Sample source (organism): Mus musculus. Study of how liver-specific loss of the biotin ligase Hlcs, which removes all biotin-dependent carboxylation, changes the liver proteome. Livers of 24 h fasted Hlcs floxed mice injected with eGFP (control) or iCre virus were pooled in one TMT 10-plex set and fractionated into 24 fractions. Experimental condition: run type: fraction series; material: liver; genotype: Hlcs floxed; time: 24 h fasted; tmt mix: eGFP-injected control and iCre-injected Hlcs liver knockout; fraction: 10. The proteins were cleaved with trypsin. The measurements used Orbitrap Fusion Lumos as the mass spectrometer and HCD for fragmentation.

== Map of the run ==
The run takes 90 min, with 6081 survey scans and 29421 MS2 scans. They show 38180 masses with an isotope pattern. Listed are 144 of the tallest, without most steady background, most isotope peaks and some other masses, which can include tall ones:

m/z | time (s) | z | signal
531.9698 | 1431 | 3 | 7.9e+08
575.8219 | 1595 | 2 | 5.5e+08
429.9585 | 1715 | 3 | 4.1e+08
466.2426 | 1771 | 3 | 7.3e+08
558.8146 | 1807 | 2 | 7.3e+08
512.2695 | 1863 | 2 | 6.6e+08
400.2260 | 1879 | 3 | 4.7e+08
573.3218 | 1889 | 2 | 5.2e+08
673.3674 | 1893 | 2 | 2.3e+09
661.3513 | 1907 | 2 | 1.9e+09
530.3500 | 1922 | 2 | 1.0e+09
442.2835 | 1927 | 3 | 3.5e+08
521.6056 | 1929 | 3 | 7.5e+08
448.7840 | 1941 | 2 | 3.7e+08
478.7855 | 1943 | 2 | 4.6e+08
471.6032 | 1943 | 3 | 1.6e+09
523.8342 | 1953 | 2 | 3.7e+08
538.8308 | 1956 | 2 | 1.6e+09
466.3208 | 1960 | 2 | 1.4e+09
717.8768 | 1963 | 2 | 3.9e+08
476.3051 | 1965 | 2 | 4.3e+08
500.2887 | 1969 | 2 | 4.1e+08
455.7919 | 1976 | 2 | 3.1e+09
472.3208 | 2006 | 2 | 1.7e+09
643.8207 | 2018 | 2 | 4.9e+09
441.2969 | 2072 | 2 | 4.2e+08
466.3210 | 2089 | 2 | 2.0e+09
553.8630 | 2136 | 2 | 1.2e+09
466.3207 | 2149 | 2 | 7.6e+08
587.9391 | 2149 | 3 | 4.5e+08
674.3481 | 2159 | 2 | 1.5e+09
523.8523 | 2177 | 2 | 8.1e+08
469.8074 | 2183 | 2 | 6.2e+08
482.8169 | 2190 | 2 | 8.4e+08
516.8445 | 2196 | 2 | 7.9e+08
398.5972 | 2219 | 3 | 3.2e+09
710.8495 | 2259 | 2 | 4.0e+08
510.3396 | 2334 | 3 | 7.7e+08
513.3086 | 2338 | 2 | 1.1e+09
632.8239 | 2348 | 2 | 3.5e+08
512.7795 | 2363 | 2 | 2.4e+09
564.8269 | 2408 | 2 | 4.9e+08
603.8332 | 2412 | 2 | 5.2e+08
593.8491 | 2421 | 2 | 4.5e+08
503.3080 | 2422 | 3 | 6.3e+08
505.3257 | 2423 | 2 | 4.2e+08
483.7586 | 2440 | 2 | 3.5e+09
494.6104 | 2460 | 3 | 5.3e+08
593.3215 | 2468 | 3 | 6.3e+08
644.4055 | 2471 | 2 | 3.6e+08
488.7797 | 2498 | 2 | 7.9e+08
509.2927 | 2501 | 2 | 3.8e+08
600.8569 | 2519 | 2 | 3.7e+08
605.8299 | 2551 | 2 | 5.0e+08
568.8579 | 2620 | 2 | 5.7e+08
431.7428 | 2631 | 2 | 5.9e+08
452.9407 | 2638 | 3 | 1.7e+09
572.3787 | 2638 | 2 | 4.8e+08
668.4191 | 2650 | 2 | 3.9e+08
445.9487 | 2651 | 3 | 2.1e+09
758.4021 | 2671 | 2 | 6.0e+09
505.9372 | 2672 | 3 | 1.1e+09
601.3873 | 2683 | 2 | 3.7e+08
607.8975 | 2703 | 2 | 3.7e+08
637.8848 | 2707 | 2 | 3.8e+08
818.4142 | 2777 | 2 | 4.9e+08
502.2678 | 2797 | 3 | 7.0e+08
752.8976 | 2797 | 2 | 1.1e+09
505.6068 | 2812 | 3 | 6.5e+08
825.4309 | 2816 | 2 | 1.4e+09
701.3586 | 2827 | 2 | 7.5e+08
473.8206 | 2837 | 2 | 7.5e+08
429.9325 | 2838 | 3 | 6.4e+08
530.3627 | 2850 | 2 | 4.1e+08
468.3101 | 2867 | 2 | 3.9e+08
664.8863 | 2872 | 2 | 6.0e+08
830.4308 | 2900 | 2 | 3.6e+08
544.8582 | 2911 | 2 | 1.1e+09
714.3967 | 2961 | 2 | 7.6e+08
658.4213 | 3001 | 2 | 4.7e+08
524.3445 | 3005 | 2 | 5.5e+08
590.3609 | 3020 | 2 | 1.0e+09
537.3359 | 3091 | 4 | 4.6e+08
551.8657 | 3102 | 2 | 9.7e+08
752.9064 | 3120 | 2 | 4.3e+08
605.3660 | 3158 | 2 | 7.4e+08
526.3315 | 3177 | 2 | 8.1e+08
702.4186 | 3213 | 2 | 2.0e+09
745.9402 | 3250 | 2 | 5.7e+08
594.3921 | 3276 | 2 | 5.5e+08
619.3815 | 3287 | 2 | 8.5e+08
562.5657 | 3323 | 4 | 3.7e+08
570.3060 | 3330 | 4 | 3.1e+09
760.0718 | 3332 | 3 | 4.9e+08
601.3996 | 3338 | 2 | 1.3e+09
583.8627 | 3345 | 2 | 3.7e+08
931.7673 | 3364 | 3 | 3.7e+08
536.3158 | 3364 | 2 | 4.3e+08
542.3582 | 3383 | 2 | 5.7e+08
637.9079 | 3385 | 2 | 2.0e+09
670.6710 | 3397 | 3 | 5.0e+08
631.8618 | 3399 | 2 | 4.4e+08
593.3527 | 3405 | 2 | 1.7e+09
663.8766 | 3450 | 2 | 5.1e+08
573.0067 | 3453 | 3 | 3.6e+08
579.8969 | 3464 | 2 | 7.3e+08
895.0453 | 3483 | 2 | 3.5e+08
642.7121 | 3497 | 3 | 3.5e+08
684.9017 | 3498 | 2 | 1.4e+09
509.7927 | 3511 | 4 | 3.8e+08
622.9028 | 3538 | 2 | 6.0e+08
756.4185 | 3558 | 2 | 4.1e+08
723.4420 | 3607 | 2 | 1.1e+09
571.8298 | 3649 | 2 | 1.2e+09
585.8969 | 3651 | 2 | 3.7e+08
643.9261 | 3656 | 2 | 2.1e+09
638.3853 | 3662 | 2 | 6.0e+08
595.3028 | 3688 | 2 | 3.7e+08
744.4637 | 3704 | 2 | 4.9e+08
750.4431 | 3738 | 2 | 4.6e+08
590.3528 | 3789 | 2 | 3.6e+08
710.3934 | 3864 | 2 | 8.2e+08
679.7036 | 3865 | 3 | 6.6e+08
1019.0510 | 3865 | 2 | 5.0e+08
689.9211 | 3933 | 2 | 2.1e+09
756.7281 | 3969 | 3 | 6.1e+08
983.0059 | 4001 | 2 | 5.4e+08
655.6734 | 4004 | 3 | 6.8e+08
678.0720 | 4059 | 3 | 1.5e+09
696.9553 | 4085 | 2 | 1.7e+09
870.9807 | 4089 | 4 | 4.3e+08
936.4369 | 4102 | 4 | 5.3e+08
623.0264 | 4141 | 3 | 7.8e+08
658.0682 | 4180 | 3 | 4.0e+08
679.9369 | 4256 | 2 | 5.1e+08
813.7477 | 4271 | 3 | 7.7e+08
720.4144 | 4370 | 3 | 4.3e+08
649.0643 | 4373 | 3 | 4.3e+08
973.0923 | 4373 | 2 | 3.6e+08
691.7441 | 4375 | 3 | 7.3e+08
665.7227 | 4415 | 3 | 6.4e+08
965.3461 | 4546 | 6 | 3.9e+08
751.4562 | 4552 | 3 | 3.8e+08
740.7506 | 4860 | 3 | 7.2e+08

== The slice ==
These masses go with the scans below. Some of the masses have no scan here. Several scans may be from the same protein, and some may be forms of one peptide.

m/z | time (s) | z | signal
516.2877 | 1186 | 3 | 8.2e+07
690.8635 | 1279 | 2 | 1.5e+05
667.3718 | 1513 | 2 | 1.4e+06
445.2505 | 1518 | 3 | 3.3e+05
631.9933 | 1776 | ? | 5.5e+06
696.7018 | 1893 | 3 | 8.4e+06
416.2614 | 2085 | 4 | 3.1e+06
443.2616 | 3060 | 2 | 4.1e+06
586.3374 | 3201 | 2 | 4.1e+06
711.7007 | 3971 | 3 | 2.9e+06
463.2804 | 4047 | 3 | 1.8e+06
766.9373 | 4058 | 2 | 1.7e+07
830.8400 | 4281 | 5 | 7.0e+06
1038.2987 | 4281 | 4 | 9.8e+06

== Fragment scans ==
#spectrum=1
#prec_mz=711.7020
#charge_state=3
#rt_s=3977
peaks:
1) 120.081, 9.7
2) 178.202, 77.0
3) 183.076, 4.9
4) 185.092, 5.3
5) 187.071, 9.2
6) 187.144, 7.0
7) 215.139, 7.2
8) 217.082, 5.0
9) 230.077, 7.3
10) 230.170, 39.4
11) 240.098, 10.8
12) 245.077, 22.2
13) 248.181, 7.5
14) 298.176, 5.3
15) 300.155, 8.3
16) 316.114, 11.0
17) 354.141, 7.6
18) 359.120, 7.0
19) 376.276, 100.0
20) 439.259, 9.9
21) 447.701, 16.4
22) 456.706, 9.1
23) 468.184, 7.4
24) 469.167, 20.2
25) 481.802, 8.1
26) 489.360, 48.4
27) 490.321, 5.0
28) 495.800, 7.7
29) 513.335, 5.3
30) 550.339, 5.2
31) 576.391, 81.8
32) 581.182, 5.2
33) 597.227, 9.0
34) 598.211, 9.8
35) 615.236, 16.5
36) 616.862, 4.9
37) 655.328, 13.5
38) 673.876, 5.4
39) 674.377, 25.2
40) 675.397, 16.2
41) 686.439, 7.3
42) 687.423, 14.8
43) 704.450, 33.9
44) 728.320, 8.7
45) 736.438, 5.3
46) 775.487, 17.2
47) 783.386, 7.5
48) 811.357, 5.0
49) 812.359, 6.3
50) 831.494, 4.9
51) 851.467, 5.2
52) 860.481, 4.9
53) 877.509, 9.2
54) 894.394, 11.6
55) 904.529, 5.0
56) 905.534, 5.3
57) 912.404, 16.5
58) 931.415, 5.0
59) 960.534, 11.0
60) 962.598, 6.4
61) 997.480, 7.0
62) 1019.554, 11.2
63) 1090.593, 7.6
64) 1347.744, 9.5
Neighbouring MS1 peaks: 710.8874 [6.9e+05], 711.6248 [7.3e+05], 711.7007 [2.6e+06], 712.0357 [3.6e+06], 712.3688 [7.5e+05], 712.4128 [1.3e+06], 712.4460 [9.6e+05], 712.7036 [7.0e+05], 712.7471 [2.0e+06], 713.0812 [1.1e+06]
Peptide: QQNDELTTLADEAQSLK[+229.1629], confident, 99%
Protein: Protein Hook homolog 3 (Hook3, Q8BUK6)
Labelled peaks:
376.28 → y1
489.36 → y2
576.39 → y3
704.45 → y4
775.49 → y5
904.53 → y6
1019.55 → y7
1090.59 → y8
615.24 → b5
728.32 → b6
686.44 → y4-H2O
687.42 → y4-NH3
240.10 → b2-NH3
354.14 → b3-NH3
468.18 → b4-H2O
469.17 → b4-NH3
597.23 → b5-H2O
598.21 → b5-NH3
811.36 → b7-H2O
912.40 → b8-H2O
187.07 → internal AD
187.14 → internal LT-CO
215.14 → internal LT
217.08 → internal DE-CO
230.08 → internal ND
245.08 → internal DE
300.16 → internal LAD
316.11 → internal ADE
359.12 → internal NDE
230.17 → intact tag
905.53 → y6 isotope

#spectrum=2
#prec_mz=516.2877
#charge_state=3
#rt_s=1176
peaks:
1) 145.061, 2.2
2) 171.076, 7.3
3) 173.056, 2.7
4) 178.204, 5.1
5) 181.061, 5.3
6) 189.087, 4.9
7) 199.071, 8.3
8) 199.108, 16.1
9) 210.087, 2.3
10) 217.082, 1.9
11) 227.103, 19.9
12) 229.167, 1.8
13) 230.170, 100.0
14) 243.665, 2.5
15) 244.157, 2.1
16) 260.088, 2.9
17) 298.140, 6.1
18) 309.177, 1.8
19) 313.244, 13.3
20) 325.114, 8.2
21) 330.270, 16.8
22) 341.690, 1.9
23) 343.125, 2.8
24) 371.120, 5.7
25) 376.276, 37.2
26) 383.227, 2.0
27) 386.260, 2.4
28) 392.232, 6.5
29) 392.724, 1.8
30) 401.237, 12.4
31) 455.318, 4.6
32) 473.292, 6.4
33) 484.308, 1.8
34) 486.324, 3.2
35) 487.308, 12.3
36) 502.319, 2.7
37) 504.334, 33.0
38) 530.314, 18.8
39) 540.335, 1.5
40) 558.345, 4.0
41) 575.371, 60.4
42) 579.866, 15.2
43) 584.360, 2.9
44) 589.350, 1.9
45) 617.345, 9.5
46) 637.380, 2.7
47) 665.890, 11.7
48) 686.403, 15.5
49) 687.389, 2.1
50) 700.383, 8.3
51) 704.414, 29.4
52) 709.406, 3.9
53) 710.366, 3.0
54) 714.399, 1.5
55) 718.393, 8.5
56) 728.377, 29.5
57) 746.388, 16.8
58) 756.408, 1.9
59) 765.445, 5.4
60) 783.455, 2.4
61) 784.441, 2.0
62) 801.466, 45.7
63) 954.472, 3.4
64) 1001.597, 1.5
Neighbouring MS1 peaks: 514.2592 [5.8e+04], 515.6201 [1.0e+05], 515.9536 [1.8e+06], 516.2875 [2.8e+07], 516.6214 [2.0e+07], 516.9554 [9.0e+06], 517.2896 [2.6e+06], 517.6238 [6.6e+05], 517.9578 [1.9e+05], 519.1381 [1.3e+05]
Peptide: none found

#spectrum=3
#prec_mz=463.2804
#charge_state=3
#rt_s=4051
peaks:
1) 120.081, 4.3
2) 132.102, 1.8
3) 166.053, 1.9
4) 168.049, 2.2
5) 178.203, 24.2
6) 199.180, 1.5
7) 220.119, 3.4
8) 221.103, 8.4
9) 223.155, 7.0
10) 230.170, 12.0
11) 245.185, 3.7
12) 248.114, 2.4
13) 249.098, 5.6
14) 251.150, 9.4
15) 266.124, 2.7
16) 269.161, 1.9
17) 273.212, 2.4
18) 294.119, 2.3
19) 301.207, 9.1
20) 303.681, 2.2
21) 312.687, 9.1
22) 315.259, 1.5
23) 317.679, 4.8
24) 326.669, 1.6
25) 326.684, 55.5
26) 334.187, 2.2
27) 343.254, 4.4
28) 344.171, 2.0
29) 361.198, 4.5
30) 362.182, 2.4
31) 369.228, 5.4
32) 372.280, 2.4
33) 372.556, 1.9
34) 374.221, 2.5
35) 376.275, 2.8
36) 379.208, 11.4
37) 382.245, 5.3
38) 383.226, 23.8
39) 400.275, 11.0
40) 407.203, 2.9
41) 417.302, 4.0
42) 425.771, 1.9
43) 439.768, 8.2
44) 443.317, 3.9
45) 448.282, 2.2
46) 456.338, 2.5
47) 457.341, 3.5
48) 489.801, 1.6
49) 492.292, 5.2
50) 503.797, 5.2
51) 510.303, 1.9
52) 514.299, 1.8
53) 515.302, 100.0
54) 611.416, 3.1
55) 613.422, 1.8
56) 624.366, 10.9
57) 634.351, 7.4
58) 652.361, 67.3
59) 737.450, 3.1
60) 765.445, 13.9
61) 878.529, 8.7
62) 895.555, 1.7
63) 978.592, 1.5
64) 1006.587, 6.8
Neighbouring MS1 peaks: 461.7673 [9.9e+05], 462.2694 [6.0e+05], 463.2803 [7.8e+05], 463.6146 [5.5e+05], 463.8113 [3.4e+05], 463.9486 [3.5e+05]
Peptide: [+229.1629]-AVDHILQHLL, confident, 99%
Protein: Haloacid dehalogenase-like hydrolase domain-containing protein 2 (Hdhd2, Q3UGR5)
Labelled peaks:
132.10 → y1
245.19 → y2
382.25 → y3
510.30 → y4
301.21 → b1
400.28 → b2
515.30 → b3
652.36 → b4
326.68 → b4^2+
765.45 → b5
383.23 → b5^2+
878.53 → b6
439.77 → b6^2+
1006.59 → b7
503.80 → b7^2+
492.29 → y4-H2O
303.68 → y5-NH3^2+
634.35 → b4-H2O
317.68 → b4-H2O^2+
374.22 → b5-H2O^2+
273.21 → a1
372.28 → a2
624.37 → a4
737.45 → a5
978.59 → a7
223.16 → internal HI-CO
251.15 → internal HI
266.12 → internal QH
379.21 → internal LQH
230.17 → intact tag

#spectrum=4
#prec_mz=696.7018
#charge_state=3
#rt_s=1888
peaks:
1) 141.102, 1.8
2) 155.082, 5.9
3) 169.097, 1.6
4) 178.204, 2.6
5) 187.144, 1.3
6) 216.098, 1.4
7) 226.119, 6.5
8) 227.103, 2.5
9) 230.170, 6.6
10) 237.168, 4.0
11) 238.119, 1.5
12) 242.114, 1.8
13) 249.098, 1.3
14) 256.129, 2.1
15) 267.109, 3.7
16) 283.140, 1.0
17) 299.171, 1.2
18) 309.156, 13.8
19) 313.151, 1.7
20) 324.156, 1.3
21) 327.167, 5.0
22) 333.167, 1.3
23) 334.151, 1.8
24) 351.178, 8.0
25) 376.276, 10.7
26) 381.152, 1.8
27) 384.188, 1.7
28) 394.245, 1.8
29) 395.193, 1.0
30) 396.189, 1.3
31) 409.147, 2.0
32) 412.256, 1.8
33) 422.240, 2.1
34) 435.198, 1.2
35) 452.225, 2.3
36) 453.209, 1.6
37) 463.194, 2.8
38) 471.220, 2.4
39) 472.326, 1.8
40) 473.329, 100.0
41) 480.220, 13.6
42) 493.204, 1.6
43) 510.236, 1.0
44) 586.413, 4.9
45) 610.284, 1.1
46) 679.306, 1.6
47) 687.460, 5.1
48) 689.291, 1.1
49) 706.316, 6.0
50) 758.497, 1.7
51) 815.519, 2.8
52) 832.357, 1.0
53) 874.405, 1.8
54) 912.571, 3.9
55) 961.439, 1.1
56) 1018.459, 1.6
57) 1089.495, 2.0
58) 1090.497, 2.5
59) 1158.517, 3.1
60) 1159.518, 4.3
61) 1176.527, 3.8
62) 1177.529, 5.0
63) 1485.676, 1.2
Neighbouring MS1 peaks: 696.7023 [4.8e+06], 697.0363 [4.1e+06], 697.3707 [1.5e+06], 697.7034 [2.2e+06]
Peptide: VNHEPEPASGASPGATIPK[+229.1629], confident, 99%
Protein: Myc box-dependent-interacting protein 1 (Bin1, O08539)
Labelled peaks:
376.28 → y1
473.33 → y2
237.17 → y2^2+
586.41 → y3
687.46 → y4
758.50 → y5
815.52 → y6
912.57 → y7
351.18 → b3
480.22 → b4
706.32 → b6
874.41 → b8
961.44 → b9
1018.46 → b10
1089.50 → b11
1176.53 → b12
333.17 → b3-H2O
334.15 → b3-NH3
463.19 → b4-NH3
689.29 → b6-NH3
1158.52 → b12-H2O
452.23 → a4
141.10 → internal PA-CO
155.08 → internal PG
169.10 → internal PA
216.10 → internal ASG
226.12 → internal PGA
227.10 → internal EP
238.12 → internal PAS-H2O
242.11 → internal SPG
249.10 → internal HE-H2O
256.13 → internal PAS
267.11 → internal HE
313.15 → internal PASG
324.16 → internal PEP
327.17 → internal PGAT
381.15 → internal NHE
384.19 → internal PASGA
395.19 → internal PEPA
471.22 → internal PASGAS
493.20 → internal HEPE
230.17 → intact tag
1090.50 → b11 isotope
1159.52 → b12-H2O isotope
1177.53 → b12 isotope

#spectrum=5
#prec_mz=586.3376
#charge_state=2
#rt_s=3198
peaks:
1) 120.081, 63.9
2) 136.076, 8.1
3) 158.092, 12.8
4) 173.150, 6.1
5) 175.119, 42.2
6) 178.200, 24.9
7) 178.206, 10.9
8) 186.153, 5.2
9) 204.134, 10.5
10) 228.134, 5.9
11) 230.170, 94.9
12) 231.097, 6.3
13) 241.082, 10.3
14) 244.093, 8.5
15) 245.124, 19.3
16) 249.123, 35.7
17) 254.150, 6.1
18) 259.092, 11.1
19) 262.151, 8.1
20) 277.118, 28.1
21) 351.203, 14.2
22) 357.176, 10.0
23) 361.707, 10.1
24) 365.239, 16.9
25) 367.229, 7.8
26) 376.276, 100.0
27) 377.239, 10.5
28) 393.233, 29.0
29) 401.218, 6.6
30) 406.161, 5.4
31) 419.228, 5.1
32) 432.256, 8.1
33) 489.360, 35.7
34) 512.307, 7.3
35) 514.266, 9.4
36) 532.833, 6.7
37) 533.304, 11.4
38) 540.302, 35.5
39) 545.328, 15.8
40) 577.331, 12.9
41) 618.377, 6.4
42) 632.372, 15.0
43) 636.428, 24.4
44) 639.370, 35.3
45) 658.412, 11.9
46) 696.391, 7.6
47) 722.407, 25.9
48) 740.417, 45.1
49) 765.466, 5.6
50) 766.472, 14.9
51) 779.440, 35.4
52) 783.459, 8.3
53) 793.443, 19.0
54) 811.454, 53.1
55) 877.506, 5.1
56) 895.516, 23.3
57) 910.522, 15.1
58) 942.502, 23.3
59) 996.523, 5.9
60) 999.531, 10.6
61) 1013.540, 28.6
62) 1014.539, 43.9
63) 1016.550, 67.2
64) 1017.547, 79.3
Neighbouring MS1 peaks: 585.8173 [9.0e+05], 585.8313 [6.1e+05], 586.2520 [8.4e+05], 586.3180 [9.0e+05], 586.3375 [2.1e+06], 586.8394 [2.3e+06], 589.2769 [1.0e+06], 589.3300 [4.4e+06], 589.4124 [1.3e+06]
Peptide: [+229.1629]-YFVTAVSR, confident, 99%
Protein: H-2 class I histocompatibility antigen, D-D alpha chain (H2-D1, P01900) (or a close relative)
Labelled peaks:
175.12 → y1
262.15 → y2
432.26 → y4
533.30 → y5
632.37 → y6
779.44 → y7
393.23 → b1
540.30 → b2
639.37 → b3
740.42 → b4
811.45 → b5
910.52 → b6
158.09 → y1-NH3
245.12 → y2-NH3
722.41 → b4-H2O
793.44 → b5-H2O
365.24 → a1
512.31 → a2
783.46 → a5
577.33 → precursor-H2O^2+
419.23 → internal FVTA
120.08 → imm. F
136.08 → imm. Y
230.17 → intact tag

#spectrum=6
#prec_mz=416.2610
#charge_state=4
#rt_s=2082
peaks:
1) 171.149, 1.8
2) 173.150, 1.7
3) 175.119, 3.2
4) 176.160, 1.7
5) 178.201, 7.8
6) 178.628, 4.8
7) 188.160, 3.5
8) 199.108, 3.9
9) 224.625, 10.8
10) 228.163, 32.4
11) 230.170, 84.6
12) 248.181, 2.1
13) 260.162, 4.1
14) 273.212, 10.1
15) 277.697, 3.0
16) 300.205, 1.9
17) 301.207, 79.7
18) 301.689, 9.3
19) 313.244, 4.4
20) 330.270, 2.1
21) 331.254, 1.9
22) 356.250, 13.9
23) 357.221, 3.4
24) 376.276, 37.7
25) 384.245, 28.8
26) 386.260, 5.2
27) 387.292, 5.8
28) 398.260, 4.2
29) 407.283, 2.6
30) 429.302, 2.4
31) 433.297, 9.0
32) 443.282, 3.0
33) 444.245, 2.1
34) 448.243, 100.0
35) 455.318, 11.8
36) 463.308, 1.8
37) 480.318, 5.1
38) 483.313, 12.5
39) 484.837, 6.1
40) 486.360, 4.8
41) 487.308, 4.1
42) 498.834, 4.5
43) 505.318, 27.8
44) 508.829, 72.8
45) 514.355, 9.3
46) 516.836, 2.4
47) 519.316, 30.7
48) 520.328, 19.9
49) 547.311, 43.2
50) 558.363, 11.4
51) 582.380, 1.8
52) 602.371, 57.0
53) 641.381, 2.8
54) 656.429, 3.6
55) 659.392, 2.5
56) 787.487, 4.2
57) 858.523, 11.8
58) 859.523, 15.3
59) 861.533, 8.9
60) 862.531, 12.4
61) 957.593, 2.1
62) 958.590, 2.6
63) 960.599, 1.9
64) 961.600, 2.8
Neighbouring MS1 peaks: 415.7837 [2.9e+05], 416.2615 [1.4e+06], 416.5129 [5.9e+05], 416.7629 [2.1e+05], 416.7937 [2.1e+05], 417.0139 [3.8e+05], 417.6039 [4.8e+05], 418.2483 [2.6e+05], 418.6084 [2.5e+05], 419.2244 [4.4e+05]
Peptide: [+229.1629]-AM[+15.9949]VVGK[+229.1629]PEK[+229.1629], confident, 99%
Protein: Haloacid dehalogenase-like hydrolase domain-containing protein 2 (Hdhd2, Q3UGR5)
Labelled peaks:
376.28 → y1
505.32 → y2
602.37 → y3
301.69 → y3^2+
480.32 → y4^2+
508.83 → y5^2+
558.36 → y6^2+
301.21 → b1
448.24 → b2
547.31 → b3
487.31 → y2-H2O
384.25 → b2-CH4SO
483.31 → b3-CH4SO
582.38 → b4-CH4SO
273.21 → a1
519.32 → a3
455.32 → internal K[+229.1629]P
514.36 → internal VGK[+229.1629]
641.38 → internal GK[+229.1629]PE
230.17 → intact tag

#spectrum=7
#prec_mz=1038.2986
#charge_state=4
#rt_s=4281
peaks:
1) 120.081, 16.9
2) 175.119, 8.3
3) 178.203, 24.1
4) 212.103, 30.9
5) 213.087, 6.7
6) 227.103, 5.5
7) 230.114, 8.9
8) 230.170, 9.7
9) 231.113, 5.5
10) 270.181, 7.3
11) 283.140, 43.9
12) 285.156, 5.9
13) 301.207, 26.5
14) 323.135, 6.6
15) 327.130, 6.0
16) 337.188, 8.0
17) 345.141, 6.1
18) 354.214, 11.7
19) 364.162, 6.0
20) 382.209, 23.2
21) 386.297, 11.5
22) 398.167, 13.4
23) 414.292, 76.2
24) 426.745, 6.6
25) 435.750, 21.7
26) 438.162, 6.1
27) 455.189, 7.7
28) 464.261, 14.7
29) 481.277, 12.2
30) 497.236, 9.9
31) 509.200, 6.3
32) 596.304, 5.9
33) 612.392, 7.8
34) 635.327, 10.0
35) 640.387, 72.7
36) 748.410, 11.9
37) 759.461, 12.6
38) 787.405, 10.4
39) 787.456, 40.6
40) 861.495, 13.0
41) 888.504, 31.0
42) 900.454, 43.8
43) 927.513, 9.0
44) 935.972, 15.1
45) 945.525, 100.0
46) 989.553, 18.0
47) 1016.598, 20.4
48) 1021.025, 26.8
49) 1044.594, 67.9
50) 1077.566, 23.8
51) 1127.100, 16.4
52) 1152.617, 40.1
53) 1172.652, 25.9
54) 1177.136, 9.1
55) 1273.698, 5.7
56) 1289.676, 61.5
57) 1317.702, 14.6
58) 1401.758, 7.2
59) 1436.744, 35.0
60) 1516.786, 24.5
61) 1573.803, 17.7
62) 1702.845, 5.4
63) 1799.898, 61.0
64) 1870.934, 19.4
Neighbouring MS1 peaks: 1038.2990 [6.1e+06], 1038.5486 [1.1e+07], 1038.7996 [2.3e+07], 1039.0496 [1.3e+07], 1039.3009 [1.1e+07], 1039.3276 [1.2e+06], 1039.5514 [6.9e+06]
Peptide: [+229.1629]-ALPEFTGVQTQDPNAVVIGLAPEHFHYQLLNQAFR, confident, 99%
Protein: Haloacid dehalogenase-like hydrolase domain-containing protein 2 (Hdhd2, Q3UGR5)
Labelled peaks:
175.12 → y1
635.33 → y5
748.41 → y6
861.50 → y7
989.55 → y8
1152.62 → y9
1289.68 → y10
1436.74 → y11
1573.80 → y12
787.41 → y12^2+
1702.85 → y13
1799.90 → y14
900.45 → y14^2+
1870.93 → y15
935.97 → y15^2+
1021.03 → y17^2+
1077.57 → y18^2+
1127.10 → y19^2+
1317.70 → y23^2+
301.21 → b1
414.29 → b2
640.39 → b4
787.46 → b5
888.50 → b6
945.53 → b7
1044.59 → b8
1172.65 → b9
1273.70 → b10
1401.76 → b11
1516.79 → b12
927.51 → b7-H2O
386.30 → a2
612.39 → a4
759.46 → a5
1016.60 → a8
212.10 → internal PN
213.09 → internal DP
227.10 → internal PE
230.11 → internal QT
270.18 → internal AVV
283.14 → internal PNA
285.16 → internal GVQ
327.13 → internal DPN
345.14 → internal TQD
364.16 → internal PEH
382.21 → internal PNAV
398.17 → internal DPNA
455.19 → internal QDPN
481.28 → internal PNAVV
120.08 → imm. F
230.17 → intact tag

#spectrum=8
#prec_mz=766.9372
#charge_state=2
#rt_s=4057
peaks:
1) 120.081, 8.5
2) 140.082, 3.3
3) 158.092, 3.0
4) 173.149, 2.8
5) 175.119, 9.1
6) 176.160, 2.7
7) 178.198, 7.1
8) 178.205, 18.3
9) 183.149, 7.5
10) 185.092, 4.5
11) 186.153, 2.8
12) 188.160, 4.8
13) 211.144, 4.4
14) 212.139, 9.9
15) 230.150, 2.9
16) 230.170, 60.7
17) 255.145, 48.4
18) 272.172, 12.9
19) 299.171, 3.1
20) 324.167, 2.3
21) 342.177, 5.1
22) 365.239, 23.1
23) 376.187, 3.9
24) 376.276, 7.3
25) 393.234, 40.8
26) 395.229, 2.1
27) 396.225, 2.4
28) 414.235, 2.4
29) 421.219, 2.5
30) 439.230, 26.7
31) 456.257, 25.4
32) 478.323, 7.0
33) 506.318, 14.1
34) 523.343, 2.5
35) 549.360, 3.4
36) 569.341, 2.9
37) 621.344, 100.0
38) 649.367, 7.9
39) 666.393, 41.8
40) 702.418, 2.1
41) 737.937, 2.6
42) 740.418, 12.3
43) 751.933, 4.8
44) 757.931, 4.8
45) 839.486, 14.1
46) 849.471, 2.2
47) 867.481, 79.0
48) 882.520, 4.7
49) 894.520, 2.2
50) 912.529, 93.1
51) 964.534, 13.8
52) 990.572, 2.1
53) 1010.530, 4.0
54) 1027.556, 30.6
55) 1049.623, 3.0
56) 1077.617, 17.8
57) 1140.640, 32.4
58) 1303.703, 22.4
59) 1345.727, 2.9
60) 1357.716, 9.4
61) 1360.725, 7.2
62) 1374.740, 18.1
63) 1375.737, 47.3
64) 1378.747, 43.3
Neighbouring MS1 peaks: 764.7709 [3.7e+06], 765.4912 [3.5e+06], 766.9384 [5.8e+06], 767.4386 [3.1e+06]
Peptide: [+229.1629]-YIDFVPIPSPR, confident, 99%
Protein: Cytochrome P450 2C70 (Cyp2c70, Q91W64)
Labelled peaks:
175.12 → y1
272.17 → y2
456.26 → y4
569.34 → y5
666.39 → y6
912.53 → y8
1027.56 → y9
1140.64 → y10
393.23 → b1
506.32 → b2
621.34 → b3
867.48 → b5
964.53 → b6
1077.62 → b7
158.09 → y1-NH3
255.15 → y2-NH3
342.18 → y3-NH3
439.23 → y4-NH3
649.37 → y6-NH3
894.52 → y8-H2O
1010.53 → y9-NH3
849.47 → b5-H2O
365.24 → a1
478.32 → a2
839.49 → a5
1049.62 → a7
757.93 → precursor-H2O^2+
183.15 → internal PI-CO
185.09 → internal PS
211.14 → internal PI
376.19 → internal IDF
395.23 → internal PIPS
120.08 → imm. F
230.17 → intact tag

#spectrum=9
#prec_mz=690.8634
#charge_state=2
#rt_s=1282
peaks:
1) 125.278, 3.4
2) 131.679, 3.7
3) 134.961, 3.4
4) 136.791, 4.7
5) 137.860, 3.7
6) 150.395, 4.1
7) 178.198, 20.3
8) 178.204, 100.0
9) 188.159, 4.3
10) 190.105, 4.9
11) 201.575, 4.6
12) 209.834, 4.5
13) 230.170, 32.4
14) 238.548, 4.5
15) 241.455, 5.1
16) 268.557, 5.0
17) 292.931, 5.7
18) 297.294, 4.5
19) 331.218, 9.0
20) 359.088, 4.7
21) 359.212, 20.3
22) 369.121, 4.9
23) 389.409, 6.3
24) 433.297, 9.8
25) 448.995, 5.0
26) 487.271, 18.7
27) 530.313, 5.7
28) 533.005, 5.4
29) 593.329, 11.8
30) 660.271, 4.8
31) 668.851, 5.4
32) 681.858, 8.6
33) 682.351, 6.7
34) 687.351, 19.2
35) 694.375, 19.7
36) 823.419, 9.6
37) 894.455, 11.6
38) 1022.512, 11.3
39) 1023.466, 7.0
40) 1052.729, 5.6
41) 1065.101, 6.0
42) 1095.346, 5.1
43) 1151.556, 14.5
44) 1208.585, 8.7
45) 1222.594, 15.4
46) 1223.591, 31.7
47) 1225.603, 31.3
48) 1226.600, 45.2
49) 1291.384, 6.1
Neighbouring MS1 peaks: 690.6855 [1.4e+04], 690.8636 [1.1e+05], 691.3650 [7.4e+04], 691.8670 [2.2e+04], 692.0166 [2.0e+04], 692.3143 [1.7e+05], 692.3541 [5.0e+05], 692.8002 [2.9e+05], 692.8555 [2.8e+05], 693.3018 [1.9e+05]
Peptide: [+229.1629]-EQAETC[+57.0215]GK[+229.1629], confident, 99%
Protein: Tripartite motif-containing protein 14 (Trim14, Q8BVW3)
Labelled peaks:
433.30 → y2
593.33 → y3
694.38 → y4
823.42 → y5
894.46 → y6
1022.51 → y7
359.21 → b1
487.27 → b2
687.35 → b4
331.22 → a1
530.31 → a3
681.86 → precursor-H2O^2+
682.35 → precursor-NH3^2+
230.17 → intact tag

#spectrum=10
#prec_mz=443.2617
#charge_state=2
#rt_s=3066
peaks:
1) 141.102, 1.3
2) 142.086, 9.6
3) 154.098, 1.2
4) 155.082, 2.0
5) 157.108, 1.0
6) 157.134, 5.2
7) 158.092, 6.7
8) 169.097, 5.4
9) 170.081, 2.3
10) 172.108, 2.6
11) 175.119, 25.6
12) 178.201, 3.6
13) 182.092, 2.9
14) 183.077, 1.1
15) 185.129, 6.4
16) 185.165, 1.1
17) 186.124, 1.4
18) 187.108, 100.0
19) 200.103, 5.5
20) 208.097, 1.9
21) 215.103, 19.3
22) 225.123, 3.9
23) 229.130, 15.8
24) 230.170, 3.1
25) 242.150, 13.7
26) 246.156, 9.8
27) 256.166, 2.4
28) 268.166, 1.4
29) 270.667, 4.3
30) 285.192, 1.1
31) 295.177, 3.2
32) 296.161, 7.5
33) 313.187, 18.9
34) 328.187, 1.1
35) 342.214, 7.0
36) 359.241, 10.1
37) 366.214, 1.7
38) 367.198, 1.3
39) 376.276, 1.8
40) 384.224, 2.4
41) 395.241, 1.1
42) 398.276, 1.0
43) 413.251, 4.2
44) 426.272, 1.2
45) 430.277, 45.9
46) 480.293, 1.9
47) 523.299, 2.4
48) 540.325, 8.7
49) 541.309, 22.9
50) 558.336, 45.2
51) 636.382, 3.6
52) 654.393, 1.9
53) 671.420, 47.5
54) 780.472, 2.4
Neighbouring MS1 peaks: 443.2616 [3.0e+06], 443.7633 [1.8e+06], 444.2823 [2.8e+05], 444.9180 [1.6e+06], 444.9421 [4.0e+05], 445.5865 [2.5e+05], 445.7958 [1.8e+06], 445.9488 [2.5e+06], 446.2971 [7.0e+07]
Peptide: DVLQALAR, confident, 99%
Protein: Receptor expression-enhancing protein 6 (Reep6, Q9JM62)
Labelled peaks:
175.12 → y1
246.16 → y2
359.24 → y3
430.28 → y4
558.34 → y5
671.42 → y6
215.10 → b2
328.19 → b3
157.11 → y1-H2O
158.09 → y1-NH3
229.13 → y2-NH3
342.21 → y3-NH3
413.25 → y4-NH3
541.31 → y5-NH3
654.39 → y6-NH3
187.11 → a2
157.13 → internal AL-CO
172.11 → internal QA-CO
185.13 → internal AL
200.10 → internal QA
242.15 → internal LQ
256.17 → internal ALA
313.19 → internal LQA
384.22 → internal QALA
426.27 → internal LQAL

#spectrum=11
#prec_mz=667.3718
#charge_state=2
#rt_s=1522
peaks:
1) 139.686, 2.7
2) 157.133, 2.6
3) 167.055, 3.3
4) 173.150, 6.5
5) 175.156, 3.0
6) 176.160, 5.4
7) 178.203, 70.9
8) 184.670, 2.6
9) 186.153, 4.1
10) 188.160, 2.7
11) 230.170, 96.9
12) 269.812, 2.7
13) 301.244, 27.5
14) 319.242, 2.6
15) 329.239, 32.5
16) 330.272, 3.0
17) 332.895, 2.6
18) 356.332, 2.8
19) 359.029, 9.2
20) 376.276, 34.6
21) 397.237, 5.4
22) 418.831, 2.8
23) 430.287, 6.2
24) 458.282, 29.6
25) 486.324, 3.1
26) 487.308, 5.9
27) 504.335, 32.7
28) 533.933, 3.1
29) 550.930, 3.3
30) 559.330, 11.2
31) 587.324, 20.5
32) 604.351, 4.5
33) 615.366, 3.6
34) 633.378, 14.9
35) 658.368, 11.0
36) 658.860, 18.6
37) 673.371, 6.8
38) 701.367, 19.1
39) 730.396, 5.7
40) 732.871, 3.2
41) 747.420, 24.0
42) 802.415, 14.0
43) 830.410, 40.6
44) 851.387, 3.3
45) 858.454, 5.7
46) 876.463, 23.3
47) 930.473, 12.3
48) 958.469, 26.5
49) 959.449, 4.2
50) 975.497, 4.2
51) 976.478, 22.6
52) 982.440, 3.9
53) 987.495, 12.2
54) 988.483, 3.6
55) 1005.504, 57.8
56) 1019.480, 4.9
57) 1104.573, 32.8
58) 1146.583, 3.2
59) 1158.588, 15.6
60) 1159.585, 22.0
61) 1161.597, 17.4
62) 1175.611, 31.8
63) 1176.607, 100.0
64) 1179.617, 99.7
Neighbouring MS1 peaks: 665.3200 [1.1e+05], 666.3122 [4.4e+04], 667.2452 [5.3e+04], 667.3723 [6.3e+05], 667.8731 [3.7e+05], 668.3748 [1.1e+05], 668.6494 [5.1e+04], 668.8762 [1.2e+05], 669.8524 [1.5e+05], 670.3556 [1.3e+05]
Peptide: [+229.1629]-VEENEQK[+229.1629], confident, 99%
Protein: Protein diaphanous homolog 2 (Diaph2, O70566)
Labelled peaks:
376.28 → y1
504.34 → y2
633.38 → y3
747.42 → y4
876.46 → y5
1005.50 → y6
329.24 → b1
458.28 → b2
587.32 → b3
701.37 → b4
830.41 → b5
958.47 → b6
486.32 → y2-H2O
487.31 → y2-NH3
615.37 → y3-H2O
730.40 → y4-NH3
858.45 → y5-H2O
987.50 → y6-H2O
988.48 → y6-NH3
301.24 → a1
430.29 → a2
559.33 → a3
673.37 → a4
802.42 → a5
930.47 → a6
658.37 → precursor-H2O^2+
658.86 → precursor-NH3^2+
230.17 → intact tag

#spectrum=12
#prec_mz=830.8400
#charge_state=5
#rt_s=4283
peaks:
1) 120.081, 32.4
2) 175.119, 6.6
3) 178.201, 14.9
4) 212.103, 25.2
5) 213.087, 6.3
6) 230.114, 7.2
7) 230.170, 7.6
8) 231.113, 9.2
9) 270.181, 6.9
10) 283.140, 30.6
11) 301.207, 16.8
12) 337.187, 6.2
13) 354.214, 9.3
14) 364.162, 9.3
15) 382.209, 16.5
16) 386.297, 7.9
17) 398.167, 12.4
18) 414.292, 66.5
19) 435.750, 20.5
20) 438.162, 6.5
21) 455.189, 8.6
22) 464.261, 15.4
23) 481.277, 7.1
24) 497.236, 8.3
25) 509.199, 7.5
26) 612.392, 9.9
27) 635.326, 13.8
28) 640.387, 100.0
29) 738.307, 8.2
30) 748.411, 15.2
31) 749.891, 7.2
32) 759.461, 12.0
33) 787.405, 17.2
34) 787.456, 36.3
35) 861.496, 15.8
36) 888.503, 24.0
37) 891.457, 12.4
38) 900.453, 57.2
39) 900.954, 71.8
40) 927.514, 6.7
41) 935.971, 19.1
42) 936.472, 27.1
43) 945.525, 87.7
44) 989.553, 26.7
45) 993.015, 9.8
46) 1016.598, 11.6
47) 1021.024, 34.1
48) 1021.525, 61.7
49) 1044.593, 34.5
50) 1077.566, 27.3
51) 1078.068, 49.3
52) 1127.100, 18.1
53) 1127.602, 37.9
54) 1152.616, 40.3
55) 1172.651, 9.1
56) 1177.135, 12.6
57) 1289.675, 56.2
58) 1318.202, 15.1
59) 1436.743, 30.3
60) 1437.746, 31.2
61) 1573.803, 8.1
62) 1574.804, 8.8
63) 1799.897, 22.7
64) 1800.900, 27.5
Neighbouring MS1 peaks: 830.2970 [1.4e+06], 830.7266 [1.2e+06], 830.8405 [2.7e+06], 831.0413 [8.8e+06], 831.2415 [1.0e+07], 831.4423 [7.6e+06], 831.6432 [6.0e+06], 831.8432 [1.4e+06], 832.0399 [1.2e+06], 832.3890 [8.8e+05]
The same neutral mass as scan 7, in a different charge state and at about the same time. Recurring here: that scan's y12, y12^2+, y14, y14^2+, y15^2+, y17^2+, y18^2+ and y19^2+.
Peptide: [+229.1629]-ALPEFTGVQTQDPNAVVIGLAPEHFHYQLLNQAFR, confident, 99%
Protein: Haloacid dehalogenase-like hydrolase domain-containing protein 2 (Hdhd2, Q3UGR5)
Labelled peaks:
175.12 → y1
635.33 → y5
748.41 → y6
861.50 → y7
989.55 → y8
1152.62 → y9
1289.68 → y10
1436.74 → y11
1573.80 → y12
787.41 → y12^2+
1799.90 → y14
900.45 → y14^2+
935.97 → y15^2+
1021.02 → y17^2+
1077.57 → y18^2+
1127.10 → y19^2+
301.21 → b1
414.29 → b2
640.39 → b4
787.46 → b5
888.50 → b6
945.53 → b7
1044.59 → b8
1172.65 → b9
927.51 → b7-H2O
386.30 → a2
612.39 → a4
759.46 → a5
1016.60 → a8
212.10 → internal PN
213.09 → internal DP
230.11 → internal QT
270.18 → internal AVV
283.14 → internal PNA
364.16 → internal PEH
382.21 → internal PNAV
398.17 → internal DPNA
455.19 → internal QDPN
481.28 → internal PNAVV
120.08 → imm. F
230.17 → intact tag
900.95 → y14^2+ isotope
936.47 → y15^2+ isotope
1021.53 → y17^2+ isotope
1078.07 → y18^2+ isotope
1127.60 → y19^2+ isotope
1437.75 → y11 isotope
1574.80 → y12 isotope
1800.90 → y14 isotope

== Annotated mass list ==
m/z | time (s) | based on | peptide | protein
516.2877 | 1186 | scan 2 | not assigned | -
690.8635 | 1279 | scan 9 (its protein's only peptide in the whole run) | [+229.1629]-EQAETC[+57.0215]GK[+229.1629] | Trim14 (rests on one peptide)
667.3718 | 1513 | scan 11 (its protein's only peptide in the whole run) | [+229.1629]-VEENEQK[+229.1629] | Diaph2 (rests on one peptide)
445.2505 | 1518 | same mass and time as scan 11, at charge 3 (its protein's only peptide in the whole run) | [+229.1629]-VEENEQK[+229.1629] | Diaph2 (rests on one peptide)
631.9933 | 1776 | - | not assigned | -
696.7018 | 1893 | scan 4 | VNHEPEPASGASPGATIPK[+229.1629] | Bin1
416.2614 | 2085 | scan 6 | [+229.1629]-AM[+15.9949]VVGK[+229.1629]PEK[+229.1629] | Hdhd2
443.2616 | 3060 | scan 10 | DVLQALAR | Reep6
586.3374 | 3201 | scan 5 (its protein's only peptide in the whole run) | [+229.1629]-YFVTAVSR | H2-D1 (or a close relative) (rests on one peptide)
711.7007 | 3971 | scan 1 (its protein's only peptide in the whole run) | QQNDELTTLADEAQSLK[+229.1629] | Hook3 (rests on one peptide)
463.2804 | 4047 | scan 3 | [+229.1629]-AVDHILQHLL | Hdhd2
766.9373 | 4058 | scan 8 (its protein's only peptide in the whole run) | [+229.1629]-YIDFVPIPSPR | Cyp2c70 (rests on one peptide)
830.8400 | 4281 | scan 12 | [+229.1629]-ALPEFTGVQTQDPNAVVIGLAPEHFHYQLLNQAFR | Hdhd2
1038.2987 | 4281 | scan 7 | [+229.1629]-ALPEFTGVQTQDPNAVVIGLAPEHFHYQLLNQAFR | Hdhd2

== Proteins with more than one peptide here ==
- Scans 3, 6, 7 and 12: 3 peptides of Haloacid dehalogenase-like hydrolase domain-containing protein 2 (Hdhd2, Q3UGR5). These scans cover residues 98-132, 174-182 and 250-259 of its 259 residues.